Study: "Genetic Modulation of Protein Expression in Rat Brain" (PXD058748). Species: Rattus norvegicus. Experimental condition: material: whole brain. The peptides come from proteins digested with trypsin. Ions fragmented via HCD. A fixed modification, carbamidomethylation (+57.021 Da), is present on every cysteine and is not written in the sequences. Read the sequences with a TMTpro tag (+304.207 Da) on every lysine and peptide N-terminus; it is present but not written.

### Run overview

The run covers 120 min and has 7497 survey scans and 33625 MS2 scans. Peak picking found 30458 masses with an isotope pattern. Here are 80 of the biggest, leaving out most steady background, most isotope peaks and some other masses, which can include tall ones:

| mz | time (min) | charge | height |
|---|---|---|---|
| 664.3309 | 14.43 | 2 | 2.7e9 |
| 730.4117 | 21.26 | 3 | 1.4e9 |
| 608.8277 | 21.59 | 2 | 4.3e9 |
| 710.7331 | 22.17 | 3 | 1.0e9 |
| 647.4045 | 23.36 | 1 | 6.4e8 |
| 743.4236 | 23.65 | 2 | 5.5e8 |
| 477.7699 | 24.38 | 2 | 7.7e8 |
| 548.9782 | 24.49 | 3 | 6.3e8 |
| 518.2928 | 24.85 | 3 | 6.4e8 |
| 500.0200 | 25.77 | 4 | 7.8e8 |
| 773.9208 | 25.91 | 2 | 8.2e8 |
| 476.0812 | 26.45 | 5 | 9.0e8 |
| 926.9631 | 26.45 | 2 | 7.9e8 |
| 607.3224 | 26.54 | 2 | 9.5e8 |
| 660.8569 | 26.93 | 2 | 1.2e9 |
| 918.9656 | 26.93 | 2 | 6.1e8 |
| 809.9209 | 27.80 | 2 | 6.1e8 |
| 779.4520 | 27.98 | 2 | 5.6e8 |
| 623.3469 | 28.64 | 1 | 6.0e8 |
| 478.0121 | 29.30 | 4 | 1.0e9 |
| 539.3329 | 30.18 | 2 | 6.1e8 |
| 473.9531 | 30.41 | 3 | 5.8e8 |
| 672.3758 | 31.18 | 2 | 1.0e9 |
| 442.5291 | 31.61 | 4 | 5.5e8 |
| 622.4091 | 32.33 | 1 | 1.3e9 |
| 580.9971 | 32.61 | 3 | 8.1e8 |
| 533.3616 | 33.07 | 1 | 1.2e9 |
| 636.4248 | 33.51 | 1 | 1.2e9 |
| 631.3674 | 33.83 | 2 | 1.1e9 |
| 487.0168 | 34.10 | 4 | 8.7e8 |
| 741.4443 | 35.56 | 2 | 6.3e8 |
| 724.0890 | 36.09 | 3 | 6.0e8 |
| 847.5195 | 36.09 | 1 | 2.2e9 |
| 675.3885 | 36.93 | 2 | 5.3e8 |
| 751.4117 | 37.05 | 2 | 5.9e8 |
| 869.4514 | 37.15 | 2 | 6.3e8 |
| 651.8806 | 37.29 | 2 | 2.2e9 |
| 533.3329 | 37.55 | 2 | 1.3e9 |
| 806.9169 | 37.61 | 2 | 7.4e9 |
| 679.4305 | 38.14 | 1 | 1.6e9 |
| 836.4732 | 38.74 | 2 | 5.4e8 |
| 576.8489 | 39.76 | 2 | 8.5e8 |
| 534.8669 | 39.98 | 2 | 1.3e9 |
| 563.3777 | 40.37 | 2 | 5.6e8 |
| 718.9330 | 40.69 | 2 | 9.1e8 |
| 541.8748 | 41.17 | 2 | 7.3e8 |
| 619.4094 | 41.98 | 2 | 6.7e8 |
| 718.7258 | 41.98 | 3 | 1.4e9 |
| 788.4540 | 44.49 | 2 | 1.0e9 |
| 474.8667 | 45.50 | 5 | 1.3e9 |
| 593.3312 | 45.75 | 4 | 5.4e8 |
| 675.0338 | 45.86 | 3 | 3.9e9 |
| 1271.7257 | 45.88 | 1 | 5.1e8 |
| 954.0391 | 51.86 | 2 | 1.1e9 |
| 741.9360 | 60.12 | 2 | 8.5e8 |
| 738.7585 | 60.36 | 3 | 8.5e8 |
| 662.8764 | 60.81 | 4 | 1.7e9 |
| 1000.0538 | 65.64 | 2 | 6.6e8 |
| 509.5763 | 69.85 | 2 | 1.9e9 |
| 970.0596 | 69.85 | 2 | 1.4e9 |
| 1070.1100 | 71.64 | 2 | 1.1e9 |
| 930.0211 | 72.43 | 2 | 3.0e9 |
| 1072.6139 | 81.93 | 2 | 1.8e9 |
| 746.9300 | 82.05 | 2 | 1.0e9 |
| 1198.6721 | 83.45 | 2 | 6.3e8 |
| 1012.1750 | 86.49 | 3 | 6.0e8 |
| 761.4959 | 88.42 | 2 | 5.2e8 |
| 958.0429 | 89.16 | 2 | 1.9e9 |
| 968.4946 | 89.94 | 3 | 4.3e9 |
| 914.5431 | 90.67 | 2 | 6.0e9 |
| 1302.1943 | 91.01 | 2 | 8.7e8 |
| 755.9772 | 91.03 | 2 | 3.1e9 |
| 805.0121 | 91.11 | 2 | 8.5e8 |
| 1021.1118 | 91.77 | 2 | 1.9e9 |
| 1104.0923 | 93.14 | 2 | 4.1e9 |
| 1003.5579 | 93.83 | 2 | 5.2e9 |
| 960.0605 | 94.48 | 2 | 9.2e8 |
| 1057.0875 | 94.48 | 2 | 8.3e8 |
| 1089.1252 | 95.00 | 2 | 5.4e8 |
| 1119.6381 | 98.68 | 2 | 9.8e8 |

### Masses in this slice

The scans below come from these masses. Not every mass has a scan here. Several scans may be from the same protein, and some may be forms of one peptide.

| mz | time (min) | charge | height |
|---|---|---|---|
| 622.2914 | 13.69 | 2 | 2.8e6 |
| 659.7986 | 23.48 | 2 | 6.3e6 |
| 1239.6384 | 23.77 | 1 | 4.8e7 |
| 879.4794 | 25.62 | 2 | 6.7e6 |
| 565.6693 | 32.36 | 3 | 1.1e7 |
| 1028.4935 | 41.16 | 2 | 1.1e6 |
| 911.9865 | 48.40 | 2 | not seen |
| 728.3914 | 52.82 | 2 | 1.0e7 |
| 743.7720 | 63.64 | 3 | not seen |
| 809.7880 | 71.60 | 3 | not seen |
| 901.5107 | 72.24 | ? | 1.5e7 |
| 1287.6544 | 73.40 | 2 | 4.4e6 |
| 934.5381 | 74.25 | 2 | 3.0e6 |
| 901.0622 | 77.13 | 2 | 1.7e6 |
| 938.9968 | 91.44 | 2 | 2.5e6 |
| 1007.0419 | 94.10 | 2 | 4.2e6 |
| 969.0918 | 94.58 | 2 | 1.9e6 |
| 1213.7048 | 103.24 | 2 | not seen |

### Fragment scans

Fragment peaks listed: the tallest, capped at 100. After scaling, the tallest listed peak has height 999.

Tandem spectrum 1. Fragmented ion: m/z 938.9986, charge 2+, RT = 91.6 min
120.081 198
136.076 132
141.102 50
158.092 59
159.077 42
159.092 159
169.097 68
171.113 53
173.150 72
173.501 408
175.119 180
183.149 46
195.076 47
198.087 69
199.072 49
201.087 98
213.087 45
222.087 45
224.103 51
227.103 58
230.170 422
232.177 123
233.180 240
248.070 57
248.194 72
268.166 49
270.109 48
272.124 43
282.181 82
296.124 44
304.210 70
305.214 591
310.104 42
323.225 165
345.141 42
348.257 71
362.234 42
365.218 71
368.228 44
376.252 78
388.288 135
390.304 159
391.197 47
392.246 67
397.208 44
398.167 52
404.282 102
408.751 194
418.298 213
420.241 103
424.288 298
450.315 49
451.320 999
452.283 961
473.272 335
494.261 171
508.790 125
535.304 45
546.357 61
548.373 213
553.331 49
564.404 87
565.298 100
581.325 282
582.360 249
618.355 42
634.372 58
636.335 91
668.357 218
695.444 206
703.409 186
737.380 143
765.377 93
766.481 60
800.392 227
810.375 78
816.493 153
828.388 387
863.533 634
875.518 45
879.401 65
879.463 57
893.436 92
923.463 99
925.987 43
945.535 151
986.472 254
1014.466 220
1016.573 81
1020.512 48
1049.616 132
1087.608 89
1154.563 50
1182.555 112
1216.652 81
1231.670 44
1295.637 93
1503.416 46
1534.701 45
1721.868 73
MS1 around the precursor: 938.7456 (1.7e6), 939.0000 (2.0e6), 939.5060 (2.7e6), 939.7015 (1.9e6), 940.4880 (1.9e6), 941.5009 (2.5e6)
Fragment assignments: y1 (451.320) | y2 (582.360) | y3 (695.444) | y4 (766.481) | y5 (863.533) | y6 (1049.616) | b1 (452.283) | b2 (581.325) | b3 (668.357) | b4 (828.388) | b5 (1014.466) | b7 (1182.555) | b8 (1295.637) | b4-H2O (810.375) | a1 (424.288) | a2 (553.331) | a4 (800.392) | a5 (986.472) | a7 (1154.563) | int PAL (282.181) | F immonium (120.081) | W immonium (159.092) | tag ion (305.214)
Peptide candidates:
1. FESCWPALMK	0.99
Protein: Intraflagellar transport protein 22 homolog (Ift22, Q5FVJ7)

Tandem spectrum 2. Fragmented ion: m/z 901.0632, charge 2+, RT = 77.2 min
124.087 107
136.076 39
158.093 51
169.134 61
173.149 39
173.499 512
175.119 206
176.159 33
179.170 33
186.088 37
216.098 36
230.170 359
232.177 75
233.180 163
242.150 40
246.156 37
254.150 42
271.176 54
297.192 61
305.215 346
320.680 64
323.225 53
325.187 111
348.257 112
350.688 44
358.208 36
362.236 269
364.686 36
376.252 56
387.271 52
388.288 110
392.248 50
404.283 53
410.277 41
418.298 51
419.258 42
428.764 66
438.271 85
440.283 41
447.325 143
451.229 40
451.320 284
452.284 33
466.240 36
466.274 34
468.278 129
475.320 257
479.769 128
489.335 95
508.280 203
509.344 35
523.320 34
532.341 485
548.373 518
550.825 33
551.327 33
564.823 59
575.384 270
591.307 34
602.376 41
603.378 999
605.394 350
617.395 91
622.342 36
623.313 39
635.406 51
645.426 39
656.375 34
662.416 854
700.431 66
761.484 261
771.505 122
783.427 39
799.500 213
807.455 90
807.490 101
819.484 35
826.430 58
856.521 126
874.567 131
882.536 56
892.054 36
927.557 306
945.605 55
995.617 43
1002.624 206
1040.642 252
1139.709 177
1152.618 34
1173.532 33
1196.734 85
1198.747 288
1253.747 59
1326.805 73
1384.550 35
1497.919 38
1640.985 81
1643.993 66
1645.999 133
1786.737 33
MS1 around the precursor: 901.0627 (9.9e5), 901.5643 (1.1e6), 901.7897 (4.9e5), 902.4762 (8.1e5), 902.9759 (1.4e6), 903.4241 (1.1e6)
Fragment assignments: y1 (451.320) | y2 (548.373) | y3 (605.394) | y4 (662.416) | y5 (761.484) | y6 (874.567) | y7 (945.605) | y8 (1002.624) | y10 (1198.747) | y12 (1326.805) | b1 (362.236) | b2 (475.320) | b3 (532.341) | b4 (603.378) | b5 (700.431) | b6 (799.500) | b7 (856.521) | b8 (927.557) | b9 (1040.642) | b10 (1139.709) | b11 (1196.734) | b12 (1253.747) | a2 (447.325) | a4 (575.384) | a6 (771.505) | precursor-H2O++ (892.054) | int LGA (242.150) | int PVG (254.150) | int GAPV (325.187) | int PVGAL (438.271) | tag ion (305.215)
Peptide candidates:
1. GLGAPVGALVGGPK	0.99
Protein: Threonine aldolase 1 (Tha1, M0R6H1)

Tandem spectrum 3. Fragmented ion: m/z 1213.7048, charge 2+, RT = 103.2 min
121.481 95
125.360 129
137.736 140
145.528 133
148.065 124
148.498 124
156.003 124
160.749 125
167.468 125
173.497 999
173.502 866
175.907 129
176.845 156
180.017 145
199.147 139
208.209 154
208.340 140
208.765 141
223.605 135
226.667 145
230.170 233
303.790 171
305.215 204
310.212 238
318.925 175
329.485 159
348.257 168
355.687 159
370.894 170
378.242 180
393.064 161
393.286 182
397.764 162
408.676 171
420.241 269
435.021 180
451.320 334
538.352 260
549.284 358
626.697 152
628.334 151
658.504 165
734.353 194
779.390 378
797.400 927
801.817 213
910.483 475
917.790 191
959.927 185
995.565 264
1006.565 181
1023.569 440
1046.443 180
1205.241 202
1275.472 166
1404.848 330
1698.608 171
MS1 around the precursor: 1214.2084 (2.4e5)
Fragment assignments: y1 (451.320) | y2 (538.352) | y7 (995.565) | b1 (420.241) | b2 (549.284) | b4 (797.400) | b5 (910.483) | b6 (1023.569) | b4-H2O (779.390) | int IPV (310.212) | tag ion (305.215)
Peptide candidates:
1. DEFTIIPVLVGALSESK	0.99
Protein: Protein MEMO1 (Memo1, Q4QQR9)

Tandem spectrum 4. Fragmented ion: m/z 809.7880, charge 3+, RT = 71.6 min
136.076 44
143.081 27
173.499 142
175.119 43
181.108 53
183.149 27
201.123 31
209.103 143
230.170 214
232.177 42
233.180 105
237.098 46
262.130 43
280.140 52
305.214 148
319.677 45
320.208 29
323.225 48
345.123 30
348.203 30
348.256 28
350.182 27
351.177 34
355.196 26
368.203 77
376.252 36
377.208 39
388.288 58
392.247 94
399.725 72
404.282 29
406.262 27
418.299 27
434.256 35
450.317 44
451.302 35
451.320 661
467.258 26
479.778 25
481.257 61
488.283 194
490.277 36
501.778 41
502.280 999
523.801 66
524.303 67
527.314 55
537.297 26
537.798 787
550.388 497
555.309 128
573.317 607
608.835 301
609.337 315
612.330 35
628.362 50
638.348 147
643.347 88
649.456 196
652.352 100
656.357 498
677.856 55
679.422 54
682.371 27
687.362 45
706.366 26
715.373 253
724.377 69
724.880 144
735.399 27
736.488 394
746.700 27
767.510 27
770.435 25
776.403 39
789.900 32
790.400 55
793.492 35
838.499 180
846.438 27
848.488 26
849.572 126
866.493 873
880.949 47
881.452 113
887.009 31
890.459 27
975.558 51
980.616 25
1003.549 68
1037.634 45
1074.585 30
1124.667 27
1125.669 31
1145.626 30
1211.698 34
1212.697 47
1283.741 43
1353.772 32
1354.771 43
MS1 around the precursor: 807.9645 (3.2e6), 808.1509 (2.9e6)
Fragment assignments: y1 (451.320) | y2 (550.388) | y3 (649.456) | y4 (736.488) | y5 (849.572) | y6 (980.616) | y7 (1037.634) | y8 (1124.667) | y9 (1211.698) | y11 (1353.772) | b1 (392.247) | b2 (555.309) | b3 (656.357) | b5 (866.493) | b6 (1003.549) | b6++ (502.280) | b7 (1074.585) | b7++ (537.798) | b8 (1145.626) | b8++ (573.317) | b9++ (608.835) | b10++ (652.352) | b12++ (724.377) | b13++ (789.900) | b14++ (846.438) | b2-H2O (537.297) | b3-H2O (638.348) | b4-H2O (735.399) | b5-H2O (848.488) | b10-H2O++ (643.347) | b12-H2O++ (715.373) | b15-H2O++ (880.949) | a2 (527.314) | a3 (628.362) | a5 (838.499) | a6 (975.558) | int AA (143.081) | int HA-CO (181.108) | int IS (201.123) | int HA (209.103) | int HAA (280.140) | int PLH (348.203) | int HAAA (351.177) | int PLHAA (490.277) | Y immonium (136.076) | tag ion (305.214) | b9++ 13C (609.337) | b13++ 13C (790.400) | y8 13C (1125.669) | y9 13C (1212.697) | y11 13C (1354.771)
Peptide candidates:
1. SYTPLHAAASSGMISVVK	0.99
Protein: Ankyrin repeat domain 28 (Ankrd28, A0A8I6APS9)

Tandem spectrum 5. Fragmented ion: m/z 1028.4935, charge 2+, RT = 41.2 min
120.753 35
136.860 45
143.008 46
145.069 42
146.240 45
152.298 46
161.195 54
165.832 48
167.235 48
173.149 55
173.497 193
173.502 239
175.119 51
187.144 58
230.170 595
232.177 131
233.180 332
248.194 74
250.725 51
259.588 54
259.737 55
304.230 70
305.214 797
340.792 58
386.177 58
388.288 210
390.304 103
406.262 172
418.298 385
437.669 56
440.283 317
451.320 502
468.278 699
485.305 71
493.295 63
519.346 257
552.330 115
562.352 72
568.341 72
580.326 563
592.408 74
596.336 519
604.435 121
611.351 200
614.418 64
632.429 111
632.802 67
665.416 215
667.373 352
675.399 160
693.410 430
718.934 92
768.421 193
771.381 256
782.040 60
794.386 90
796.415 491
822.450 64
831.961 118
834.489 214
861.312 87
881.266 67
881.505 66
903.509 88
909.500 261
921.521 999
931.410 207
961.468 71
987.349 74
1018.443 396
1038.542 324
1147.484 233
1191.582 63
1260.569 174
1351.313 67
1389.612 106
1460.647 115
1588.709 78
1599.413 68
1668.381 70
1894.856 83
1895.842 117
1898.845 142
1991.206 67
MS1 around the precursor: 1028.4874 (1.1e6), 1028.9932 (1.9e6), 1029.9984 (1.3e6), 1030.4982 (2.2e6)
Fragment assignments: y1 (451.320) | y2 (611.351) | y3 (771.381) | y4 (931.410) | y5 (1018.443) | y6 (1147.484) | y7 (1260.569) | y8 (1389.612) | y9 (1460.647) | y10 (1588.709) | b1 (468.278) | b2 (596.336) | b3 (667.373) | b4 (796.415) | b5 (909.500) | b6 (1038.542) | a1 (440.283) | a2 (568.341) | a4 (768.421) | a5 (881.505) | tag ion (305.214)
Peptide candidates:
1. YQAELESCCCK	0.99
Protein: Mitochondrial potassium channel ATP-binding subunit (Abcb8, Q5RKI8)

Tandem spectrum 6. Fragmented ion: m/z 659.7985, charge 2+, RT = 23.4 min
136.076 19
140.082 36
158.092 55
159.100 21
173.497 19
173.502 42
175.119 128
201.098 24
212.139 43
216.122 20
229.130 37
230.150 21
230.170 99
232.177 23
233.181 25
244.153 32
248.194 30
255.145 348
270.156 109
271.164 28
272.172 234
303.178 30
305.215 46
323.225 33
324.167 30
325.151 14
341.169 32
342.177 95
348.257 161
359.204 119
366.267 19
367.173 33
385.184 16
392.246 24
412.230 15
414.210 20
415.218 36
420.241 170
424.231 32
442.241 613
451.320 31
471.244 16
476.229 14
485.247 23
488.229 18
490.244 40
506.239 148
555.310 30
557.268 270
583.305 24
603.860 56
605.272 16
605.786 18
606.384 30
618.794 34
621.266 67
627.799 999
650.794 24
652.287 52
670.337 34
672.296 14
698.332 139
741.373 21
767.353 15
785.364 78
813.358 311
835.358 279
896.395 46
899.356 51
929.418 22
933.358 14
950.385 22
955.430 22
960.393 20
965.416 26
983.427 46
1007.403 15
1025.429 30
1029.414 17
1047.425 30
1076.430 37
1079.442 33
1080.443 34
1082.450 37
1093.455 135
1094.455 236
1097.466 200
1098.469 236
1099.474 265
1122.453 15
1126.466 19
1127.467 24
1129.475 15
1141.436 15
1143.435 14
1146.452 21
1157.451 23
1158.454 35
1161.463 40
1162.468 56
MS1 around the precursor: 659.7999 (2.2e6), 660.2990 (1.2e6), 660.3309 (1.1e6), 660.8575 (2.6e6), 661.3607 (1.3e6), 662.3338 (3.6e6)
Fragment assignments: y1 (175.119) | y2 (272.172) | y3 (359.204) | y4 (506.239) | y5 (621.266) | y7 (899.356) | b1 (420.241) | b2 (583.305) | b3 (698.332) | b4 (813.358) | b5 (960.393) | b6 (1047.425) | y1-NH3 (158.092) | y2-NH3 (255.145) | y3-NH3 (342.177) | y4-CH4SO (442.241) | y4-H2O (488.229) | y5-CH4SO (557.268) | y6-CH4SO (672.296) | y7-CH4SO (835.358) | b5-CH4SO (896.395) | b6-CH4SO (983.427) | b6-H2O (1029.414) | b7-H2O (1126.466) | a1 (392.246) | a2 (555.310) | a3 (670.337) | a4 (785.364) | precursor-CH4SO++ (627.799) | precursor-H2O++ (650.794) | Y immonium (136.076) | tag ion (305.215) | b7-H2O 13C (1127.467)
Peptide candidates:
1. DYDDM[Oxidation]SPR	0.99
Protein: Heterogeneous nuclear ribonucleoprotein K (Hnrnpk, P61980)

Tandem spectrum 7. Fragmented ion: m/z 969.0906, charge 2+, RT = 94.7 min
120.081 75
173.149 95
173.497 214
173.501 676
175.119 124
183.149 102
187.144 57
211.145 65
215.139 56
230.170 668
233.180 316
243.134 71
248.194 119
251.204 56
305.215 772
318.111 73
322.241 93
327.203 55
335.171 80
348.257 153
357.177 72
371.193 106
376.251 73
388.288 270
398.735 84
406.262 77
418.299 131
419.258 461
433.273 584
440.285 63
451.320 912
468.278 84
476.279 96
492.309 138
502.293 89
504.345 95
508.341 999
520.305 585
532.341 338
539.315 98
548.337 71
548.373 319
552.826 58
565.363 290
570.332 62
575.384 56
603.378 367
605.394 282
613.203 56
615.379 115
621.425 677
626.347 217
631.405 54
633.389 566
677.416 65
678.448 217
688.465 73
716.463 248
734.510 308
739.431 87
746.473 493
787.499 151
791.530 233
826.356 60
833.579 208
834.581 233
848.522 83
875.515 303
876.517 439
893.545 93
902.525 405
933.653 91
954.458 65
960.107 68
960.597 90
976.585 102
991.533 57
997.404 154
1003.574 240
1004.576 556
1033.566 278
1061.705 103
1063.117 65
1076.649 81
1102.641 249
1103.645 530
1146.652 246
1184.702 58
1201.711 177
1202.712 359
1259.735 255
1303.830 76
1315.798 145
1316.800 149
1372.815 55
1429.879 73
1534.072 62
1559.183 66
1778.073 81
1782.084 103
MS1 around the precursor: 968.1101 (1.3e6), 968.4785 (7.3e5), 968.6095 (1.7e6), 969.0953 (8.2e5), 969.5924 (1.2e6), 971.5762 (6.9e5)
Fragment assignments: y1 (451.320) | y2 (565.363) | y3 (678.448) | y4 (791.530) | b1 (433.273) | b2 (532.341) | b3 (603.378) | b4 (716.463) | b5 (787.499) | b6 (902.525) | b7 (1033.566) | b8 (1146.652) | b9 (1259.735) | b10 (1372.815) | y2-NH3 (548.337) | y9-H2O (1316.800) | a2 (504.345) | a3 (575.384) | a4 (688.465) | int ADM (318.111) | int ALAD (371.193) | tag ion (305.215)
Peptide candidates:
1. QVALADMILINK	0.99
Protein: Zinc-regulated GTPase metalloprotein activator 1 (Zng1, Q99MB4)

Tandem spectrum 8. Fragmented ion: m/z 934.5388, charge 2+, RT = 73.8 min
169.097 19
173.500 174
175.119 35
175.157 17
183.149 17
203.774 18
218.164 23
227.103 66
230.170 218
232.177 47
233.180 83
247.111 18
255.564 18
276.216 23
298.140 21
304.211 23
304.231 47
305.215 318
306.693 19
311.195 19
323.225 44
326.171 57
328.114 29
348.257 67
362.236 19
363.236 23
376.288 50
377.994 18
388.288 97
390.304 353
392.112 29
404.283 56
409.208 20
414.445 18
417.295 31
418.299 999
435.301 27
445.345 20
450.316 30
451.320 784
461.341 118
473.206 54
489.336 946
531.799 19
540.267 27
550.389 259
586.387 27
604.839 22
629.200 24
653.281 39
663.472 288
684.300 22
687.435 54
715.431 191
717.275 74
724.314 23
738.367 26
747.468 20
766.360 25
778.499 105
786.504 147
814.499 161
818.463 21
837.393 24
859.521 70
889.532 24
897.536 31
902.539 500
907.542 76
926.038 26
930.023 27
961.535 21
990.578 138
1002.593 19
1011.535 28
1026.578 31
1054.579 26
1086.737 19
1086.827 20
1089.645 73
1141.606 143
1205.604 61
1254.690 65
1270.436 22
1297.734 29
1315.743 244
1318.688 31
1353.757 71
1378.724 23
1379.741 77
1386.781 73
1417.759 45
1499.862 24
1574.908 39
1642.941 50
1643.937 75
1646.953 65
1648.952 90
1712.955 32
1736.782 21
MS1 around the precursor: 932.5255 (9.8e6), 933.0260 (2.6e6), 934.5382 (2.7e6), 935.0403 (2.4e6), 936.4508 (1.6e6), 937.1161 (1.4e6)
Fragment assignments: y1 (451.320) | y2 (550.389) | y3 (663.472) | y4 (778.499) | y5 (907.542) | y6 (1054.579) | y9 (1379.741) | b1 (418.299) | b2 (489.336) | b3 (586.387) | b4 (715.431) | b5 (814.499) | b6 (961.535) | b8 (1205.604) | b9 (1318.688) | b10 (1417.759) | y5-H2O (889.532) | y6-CH4SO (990.578) | y7-CH4SO (1089.645) | y9-CH4SO (1315.743) | y10-CH4SO (1386.781) | b6-CH4SO (897.536) | b7-CH4SO (1026.578) | b8-CH4SO (1141.606) | b9-CH4SO (1254.690) | b10-CH4SO (1353.757) | a1 (390.304) | a2 (461.341) | a4 (687.435) | a5 (786.504) | precursor-CH4SO++ (902.539) | int AP (169.097) | int PE (227.103) | int VM[Oxidation] (247.111) | int APE (298.140) | int PEV (326.171) | int M[Oxidation]ED (392.112) | int PEVM[Oxidation] (473.206) | int PEVM[Oxidation]ED (717.275) | tag ion (305.215)
Peptide candidates:
1. LAPEVM[Oxidation]EDLVK	0.99
Protein: Visinin-like protein 1 (Vsnl1, P62762)

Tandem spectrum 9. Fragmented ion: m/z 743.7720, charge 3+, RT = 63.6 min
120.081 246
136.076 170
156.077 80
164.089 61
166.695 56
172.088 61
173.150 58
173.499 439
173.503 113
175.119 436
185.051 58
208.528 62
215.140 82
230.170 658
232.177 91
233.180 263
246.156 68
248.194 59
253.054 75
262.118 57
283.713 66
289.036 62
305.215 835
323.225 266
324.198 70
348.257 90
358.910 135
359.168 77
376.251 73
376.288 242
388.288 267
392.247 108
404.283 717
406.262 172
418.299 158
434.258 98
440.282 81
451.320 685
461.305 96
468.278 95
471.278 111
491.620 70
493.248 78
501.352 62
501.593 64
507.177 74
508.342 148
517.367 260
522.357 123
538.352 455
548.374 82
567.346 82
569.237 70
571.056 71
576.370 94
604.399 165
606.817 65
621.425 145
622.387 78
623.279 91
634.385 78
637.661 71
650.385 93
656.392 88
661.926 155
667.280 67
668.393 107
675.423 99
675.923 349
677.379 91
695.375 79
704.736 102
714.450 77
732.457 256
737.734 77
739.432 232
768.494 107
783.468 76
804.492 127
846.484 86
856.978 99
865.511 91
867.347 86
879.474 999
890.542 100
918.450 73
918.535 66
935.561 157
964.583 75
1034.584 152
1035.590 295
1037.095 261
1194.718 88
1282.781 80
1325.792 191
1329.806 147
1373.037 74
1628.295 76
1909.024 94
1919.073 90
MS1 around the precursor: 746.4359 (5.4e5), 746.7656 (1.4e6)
Fragment assignments: y1 (451.320) | y2 (538.352) | y5 (879.474) | y6++ (656.392) | y9++ (856.978) | b1 (404.283) | b2 (517.367) | b3 (604.399) | b4 (732.457) | b5 (918.535) | b6++ (675.923) | b9++ (846.484) | b4-H2O (714.450) | a1 (376.288) | a5 (890.542) | tag ion (305.215)
Peptide candidates:
1. VLSQWKPEDSK	0.99
Protein: Kynurenine/alpha-aminoadipate aminotransferase, mitochondrial (Aadat, Q64602)

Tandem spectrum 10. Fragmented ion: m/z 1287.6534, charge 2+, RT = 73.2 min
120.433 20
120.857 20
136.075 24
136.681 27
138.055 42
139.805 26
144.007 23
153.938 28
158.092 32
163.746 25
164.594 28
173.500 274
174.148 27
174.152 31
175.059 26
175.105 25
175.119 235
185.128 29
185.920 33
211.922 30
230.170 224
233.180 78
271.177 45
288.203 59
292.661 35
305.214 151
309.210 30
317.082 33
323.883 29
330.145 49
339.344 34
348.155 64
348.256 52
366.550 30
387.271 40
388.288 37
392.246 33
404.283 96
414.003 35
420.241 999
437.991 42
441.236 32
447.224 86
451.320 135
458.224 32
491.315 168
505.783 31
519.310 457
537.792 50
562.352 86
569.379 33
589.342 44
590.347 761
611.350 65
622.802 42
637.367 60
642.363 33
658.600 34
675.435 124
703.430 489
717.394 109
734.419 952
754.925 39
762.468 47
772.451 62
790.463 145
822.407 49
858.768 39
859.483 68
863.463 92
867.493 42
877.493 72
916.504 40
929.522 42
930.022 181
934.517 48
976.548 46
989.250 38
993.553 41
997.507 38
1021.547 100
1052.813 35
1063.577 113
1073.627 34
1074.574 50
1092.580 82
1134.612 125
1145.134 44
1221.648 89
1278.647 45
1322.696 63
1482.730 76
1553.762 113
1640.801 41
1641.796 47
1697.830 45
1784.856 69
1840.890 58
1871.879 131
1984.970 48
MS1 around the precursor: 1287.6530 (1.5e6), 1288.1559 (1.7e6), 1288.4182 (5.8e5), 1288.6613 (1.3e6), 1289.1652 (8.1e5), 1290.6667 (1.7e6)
Fragment assignments: y1 (175.119) | y2 (288.203) | y3 (387.271) | y5 (637.367) | y6 (734.419) | y7 (863.463) | y8 (976.548) | y9 (1063.577) | y10 (1134.612) | y11 (1221.648) | y12 (1322.696) | y13 (1482.730) | y14 (1553.762) | y15 (1640.801) | y16 (1697.830) | y17 (1784.856) | y18 (1871.879) | y19 (1984.970) | b1 (420.241) | b2 (519.310) | b3 (590.347) | b4 (703.430) | b5 (790.463) | b6 (877.493) | b7 (934.517) | b8 (1021.547) | b9 (1092.580) | b16 (1840.890) | y1-NH3 (158.092) | y2-NH3 (271.177) | y6-NH3 (717.394) | b5-H2O (772.451) | b6-H2O (859.483) | b7-H2O (916.504) | b9-H2O (1074.574) | a1 (392.246) | a2 (491.315) | a3 (562.352) | a4 (675.435) | a5 (762.468) | a8 (993.553) | precursor-H2O++ (1278.647) | int AL (185.128) | int PSY-H2O (330.145) | int PSY (348.155) | int PSYV (447.224) | Y immonium (136.075) | tag ion (305.214) | y15 13C (1641.796)
Peptide candidates:
1. DVALSSGSACTSASLEPSYVLR	0.99
Protein: Cysteine desulfurase (Nfs1, Q99P39)

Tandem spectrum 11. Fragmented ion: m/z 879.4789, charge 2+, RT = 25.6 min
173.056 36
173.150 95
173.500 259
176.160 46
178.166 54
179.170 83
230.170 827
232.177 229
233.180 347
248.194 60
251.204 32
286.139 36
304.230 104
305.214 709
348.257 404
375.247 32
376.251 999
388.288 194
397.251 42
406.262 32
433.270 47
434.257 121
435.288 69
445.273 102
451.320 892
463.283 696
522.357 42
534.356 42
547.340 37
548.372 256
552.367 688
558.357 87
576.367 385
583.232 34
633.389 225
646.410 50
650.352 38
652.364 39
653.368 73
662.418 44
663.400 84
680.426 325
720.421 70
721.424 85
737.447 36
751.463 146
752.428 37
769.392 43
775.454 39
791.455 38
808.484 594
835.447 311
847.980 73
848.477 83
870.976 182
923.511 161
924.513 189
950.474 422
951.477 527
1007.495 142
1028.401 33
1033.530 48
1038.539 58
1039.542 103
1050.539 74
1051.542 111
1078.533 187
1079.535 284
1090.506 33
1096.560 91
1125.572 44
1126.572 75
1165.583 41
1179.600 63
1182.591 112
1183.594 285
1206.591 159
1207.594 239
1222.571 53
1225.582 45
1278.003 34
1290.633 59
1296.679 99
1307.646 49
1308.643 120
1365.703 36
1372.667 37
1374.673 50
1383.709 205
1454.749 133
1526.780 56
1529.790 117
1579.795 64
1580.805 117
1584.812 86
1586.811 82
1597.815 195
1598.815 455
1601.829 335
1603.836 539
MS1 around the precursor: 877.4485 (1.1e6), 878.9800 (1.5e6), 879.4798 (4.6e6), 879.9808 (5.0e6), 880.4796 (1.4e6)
Fragment assignments: y1 (451.320) | y2 (552.367) | y3 (680.426) | y4 (751.463) | y5 (808.484) | y6 (923.511) | y7 (1038.539) | y8 (1125.572) | y9 (1182.591) | b1 (376.251) | b2 (463.283) | b3 (576.367) | b4 (633.389) | b5 (720.421) | b6 (835.447) | b7 (950.474) | b8 (1007.495) | b9 (1078.533) | b10 (1206.591) | b11 (1307.646) | y2-H2O (534.356) | y3-H2O (662.418) | y3-NH3 (663.400) | y5-NH3 (791.455) | b2-H2O (445.273) | b3-H2O (558.357) | a1 (348.257) | a2 (435.288) | a3 (548.372) | a9 (1050.539) | int DG (173.056) | tag ion (305.214) | y6 13C (924.513)
Peptide candidates:
1. ASLGSDDGAQTK	0.99
Protein: Adenylate cyclase type 9 (Adcy9, M0R5U4)

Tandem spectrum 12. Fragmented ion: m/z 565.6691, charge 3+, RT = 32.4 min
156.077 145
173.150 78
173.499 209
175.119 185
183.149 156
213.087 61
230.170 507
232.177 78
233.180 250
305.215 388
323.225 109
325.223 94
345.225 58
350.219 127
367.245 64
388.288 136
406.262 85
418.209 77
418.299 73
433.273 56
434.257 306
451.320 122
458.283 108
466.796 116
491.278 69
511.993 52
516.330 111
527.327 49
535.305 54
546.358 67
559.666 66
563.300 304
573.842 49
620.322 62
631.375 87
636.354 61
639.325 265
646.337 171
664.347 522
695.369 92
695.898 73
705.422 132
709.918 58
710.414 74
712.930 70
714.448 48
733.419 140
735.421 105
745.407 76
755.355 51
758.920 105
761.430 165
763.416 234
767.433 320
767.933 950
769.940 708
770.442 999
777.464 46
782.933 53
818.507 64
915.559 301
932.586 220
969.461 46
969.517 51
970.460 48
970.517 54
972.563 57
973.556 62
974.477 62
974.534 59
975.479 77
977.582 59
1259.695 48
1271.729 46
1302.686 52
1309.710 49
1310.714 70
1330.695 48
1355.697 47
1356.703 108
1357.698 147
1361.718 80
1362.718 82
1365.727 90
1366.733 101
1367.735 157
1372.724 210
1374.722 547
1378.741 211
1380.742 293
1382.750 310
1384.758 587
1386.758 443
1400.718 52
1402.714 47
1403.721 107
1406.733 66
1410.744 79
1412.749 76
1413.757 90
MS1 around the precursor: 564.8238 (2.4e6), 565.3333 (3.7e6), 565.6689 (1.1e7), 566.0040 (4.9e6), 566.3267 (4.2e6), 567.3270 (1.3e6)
Fragment assignments: y5 (932.586) | y5++ (466.796) | y6++ (516.330) | y8++ (631.375) | b1 (434.257) | b2 (563.300) | b3 (664.347) | b4 (763.416) | b6 (973.556) | y3-NH3 (705.422) | y4-NH3 (818.507) | y5-NH3 (915.559) | y5-NH3++ (458.283) | b3-H2O (646.337) | b4-H2O (745.407) | a1 (406.262) | a2 (535.305) | a3 (636.354) | a4 (735.421) | precursor-H2O+++ (559.666) | tag ion (305.215)
Peptide candidates:
1. EETVPLRKD	0.99
Protein: Proteasome subunit beta type-1 (Psmb1, P18421)

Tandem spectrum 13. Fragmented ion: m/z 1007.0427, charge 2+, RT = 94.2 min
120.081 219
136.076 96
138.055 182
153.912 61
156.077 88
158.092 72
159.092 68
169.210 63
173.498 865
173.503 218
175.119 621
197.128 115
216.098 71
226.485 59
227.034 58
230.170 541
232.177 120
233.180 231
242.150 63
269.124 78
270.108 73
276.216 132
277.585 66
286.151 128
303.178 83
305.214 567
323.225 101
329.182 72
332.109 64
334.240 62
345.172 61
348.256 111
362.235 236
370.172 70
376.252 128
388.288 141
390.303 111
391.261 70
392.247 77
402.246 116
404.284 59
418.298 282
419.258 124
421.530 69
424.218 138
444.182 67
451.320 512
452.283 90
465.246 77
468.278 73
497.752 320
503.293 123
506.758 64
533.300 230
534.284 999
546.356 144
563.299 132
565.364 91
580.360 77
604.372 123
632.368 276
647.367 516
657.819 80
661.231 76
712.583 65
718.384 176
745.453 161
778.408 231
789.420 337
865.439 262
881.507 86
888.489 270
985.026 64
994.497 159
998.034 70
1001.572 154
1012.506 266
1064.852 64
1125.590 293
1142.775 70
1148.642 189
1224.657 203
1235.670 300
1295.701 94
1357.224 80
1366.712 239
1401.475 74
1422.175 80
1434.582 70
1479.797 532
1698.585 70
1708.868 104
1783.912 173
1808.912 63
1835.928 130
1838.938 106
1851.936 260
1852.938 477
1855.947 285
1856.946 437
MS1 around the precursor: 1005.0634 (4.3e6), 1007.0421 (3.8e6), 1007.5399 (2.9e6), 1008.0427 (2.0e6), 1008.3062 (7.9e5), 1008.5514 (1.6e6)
Fragment assignments: y1 (175.119) | y2 (303.178) | y3 (402.246) | y4 (503.293) | y6 (718.384) | y7 (789.420) | y8 (888.489) | y9 (1001.572) | y10 (1148.642) | y11 (1235.670) | y12 (1366.712) | y13 (1479.797) | b1 (362.235) | b2 (419.258) | b3 (534.284) | b4 (647.367) | b5 (778.408) | b6 (865.439) | b7 (1012.506) | b8 (1125.590) | b9 (1224.657) | b10 (1295.701) | y1-NH3 (158.092) | y2-NH3 (286.151) | b7-H2O (994.497) | a1 (334.240) | a2 (391.261) | precursor-H2O++ (998.034) | int SQ (216.098) | int QTV (329.182) | F immonium (120.081) | tag ion (305.214)
Peptide candidates:
1. GGDLMSFLVASQTVQR	0.99
Protein: Mitochondrial potassium channel ATP-binding subunit (Abcb8, Q5RKI8)

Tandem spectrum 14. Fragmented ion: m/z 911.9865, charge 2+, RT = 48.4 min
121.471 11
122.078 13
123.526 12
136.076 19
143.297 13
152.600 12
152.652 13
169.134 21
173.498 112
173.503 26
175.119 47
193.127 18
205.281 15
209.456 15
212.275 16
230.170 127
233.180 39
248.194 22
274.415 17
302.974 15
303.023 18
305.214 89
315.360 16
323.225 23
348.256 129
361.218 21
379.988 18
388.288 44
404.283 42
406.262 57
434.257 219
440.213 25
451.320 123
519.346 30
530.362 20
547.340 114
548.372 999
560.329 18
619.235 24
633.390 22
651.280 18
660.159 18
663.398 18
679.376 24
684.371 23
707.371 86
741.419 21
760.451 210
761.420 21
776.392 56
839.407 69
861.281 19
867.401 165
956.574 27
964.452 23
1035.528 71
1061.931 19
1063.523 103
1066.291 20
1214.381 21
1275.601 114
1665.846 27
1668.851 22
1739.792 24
Fragment assignments: y1 (451.320) | y2 (548.372) | y3 (663.398) | y4 (760.451) | y6 (956.574) | b1 (434.257) | b2 (547.340) | b3 (707.371) | b4 (867.401) | b5 (964.452) | b6 (1063.523) | b8 (1275.601) | y2-H2O (530.362) | a1 (406.262) | a2 (519.346) | a3 (679.376) | a4 (839.407) | a6 (1035.528) | tag ion (305.214)
Peptide candidates:
1. EICCPVPDPK	0.99
Protein: C4b-binding protein alpha chain (C4bpa, Q63514)

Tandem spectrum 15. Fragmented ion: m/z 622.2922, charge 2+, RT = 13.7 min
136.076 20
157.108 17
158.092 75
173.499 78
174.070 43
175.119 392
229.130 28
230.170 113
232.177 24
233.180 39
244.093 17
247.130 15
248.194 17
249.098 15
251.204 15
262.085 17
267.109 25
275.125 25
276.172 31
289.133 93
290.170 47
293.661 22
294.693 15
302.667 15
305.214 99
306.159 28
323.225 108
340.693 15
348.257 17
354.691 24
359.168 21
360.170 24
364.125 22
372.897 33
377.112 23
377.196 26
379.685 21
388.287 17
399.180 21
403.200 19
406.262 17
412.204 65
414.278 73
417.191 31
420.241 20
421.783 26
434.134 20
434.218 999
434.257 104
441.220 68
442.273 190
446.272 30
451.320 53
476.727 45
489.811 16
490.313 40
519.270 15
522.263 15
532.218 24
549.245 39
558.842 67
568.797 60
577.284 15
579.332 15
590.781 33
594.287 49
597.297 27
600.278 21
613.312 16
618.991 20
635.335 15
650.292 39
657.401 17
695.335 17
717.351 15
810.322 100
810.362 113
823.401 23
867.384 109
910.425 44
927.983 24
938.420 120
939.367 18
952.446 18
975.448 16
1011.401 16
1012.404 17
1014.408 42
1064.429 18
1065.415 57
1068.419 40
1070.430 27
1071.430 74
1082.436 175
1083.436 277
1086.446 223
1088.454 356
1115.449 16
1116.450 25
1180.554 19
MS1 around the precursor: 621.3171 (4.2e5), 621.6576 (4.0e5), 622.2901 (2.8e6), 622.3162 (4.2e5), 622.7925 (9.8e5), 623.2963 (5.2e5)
Fragment assignments: y1 (175.119) | y2 (306.159) | y3 (377.196) | y4 (434.218) | y5 (549.245) | y5++ (275.125) | y6 (650.292) | y7 (810.322) | b1 (434.257) | b2 (594.287) | b3 (695.335) | b4 (810.362) | b5 (867.384) | b6 (938.420) | y1-H2O (157.108) | y1-NH3 (158.092) | y2-NH3 (289.133) | y3-NH3 (360.170) | y4-NH3 (417.191) | y5-NH3 (532.218) | a1 (406.262) | a6 (910.425) | int DGA (244.093) | int CT (262.085) | int CTD (377.112) | int CTDG (434.134) | tag ion (305.214)
Peptide candidates:
1. ECTDGAMR	0.99
Protein: Anoctamin (Ano10, A0ABK0LE79)

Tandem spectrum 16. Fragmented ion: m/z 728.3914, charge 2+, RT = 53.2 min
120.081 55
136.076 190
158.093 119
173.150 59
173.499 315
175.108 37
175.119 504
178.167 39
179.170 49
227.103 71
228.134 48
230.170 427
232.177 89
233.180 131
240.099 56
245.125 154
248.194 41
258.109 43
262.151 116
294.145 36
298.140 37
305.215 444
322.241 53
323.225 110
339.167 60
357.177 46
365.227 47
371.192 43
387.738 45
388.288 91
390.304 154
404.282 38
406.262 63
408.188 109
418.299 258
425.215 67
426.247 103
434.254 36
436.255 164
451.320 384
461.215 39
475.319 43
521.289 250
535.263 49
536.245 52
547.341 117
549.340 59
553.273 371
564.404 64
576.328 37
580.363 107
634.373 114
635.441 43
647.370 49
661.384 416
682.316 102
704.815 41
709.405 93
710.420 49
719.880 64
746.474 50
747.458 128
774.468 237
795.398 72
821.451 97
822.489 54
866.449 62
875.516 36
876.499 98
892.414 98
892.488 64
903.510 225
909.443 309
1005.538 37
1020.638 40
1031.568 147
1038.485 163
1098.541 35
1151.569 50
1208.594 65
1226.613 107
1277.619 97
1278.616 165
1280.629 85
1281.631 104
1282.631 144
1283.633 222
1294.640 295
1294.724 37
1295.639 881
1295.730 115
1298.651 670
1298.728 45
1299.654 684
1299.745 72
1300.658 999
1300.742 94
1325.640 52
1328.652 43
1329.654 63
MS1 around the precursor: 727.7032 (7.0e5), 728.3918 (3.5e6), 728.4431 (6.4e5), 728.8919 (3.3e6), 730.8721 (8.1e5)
Fragment assignments: y1 (175.119) | y2 (262.151) | y3 (425.215) | y4 (553.273) | y5 (682.316) | y6 (795.398) | y7 (909.443) | y8 (1038.485) | b1 (418.299) | b2 (547.341) | b3 (661.384) | b4 (774.468) | b5 (903.510) | b6 (1031.568) | y1-NH3 (158.093) | y2-NH3 (245.125) | y3-NH3 (408.188) | y4-H2O (535.263) | y4-NH3 (536.245) | y7-NH3 (892.414) | a1 (390.304) | a4 (746.474) | a5 (875.516) | precursor-NH3++ (719.880) | int ENL-H2O (339.167) | int ENL (357.177) | int LEQ (371.192) | Y immonium (136.076) | tag ion (305.215)
Peptide candidates:
1. LENLEQYSR	0.99
Protein: Neuronal pentraxin-1 (Nptx1, P47971)

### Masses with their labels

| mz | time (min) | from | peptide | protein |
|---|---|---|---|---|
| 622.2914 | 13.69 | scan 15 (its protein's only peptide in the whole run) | ECTDGAMR | Ano10 (rests on one peptide) |
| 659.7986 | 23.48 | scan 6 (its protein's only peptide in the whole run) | DYDDM[Oxidation]SPR | Hnrnpk (rests on one peptide) |
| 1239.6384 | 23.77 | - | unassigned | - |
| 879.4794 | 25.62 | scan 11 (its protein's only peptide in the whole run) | ASLGSDDGAQTK | Adcy9 (rests on one peptide) |
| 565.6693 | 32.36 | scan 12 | EETVPLRKD | Psmb1 |
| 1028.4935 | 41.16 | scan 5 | YQAELESCCCK | Abcb8 |
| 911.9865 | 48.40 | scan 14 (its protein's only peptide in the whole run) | EICCPVPDPK | C4bpa (rests on one peptide) |
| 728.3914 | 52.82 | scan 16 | LENLEQYSR | Nptx1 |
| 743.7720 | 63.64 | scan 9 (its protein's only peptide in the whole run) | VLSQWKPEDSK | Aadat (rests on one peptide) |
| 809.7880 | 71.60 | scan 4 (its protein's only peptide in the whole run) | SYTPLHAAASSGMISVVK | Ankrd28 (rests on one peptide) |
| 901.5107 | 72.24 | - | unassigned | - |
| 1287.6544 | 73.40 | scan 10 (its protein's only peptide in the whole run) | DVALSSGSACTSASLEPSYVLR | Nfs1 (rests on one peptide) |
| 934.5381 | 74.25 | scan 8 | LAPEVM[Oxidation]EDLVK | Vsnl1 |
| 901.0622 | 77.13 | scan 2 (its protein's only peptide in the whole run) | GLGAPVGALVGGPK | Tha1 (rests on one peptide) |
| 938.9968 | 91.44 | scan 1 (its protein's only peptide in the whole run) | FESCWPALMK | Ift22 (rests on one peptide) |
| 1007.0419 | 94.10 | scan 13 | GGDLMSFLVASQTVQR | Abcb8 |
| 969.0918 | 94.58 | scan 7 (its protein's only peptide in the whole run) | QVALADMILINK | Zng1 (rests on one peptide) |
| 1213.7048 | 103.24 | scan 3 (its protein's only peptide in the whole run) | DEFTIIPVLVGALSESK | Memo1 (rests on one peptide) |

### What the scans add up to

- Scans 5 and 13: 2 peptides of Mitochondrial potassium channel ATP-binding subunit (Abcb8, Q5RKI8). These scans cover residues 339-349 and 390-405 of its 714 residues.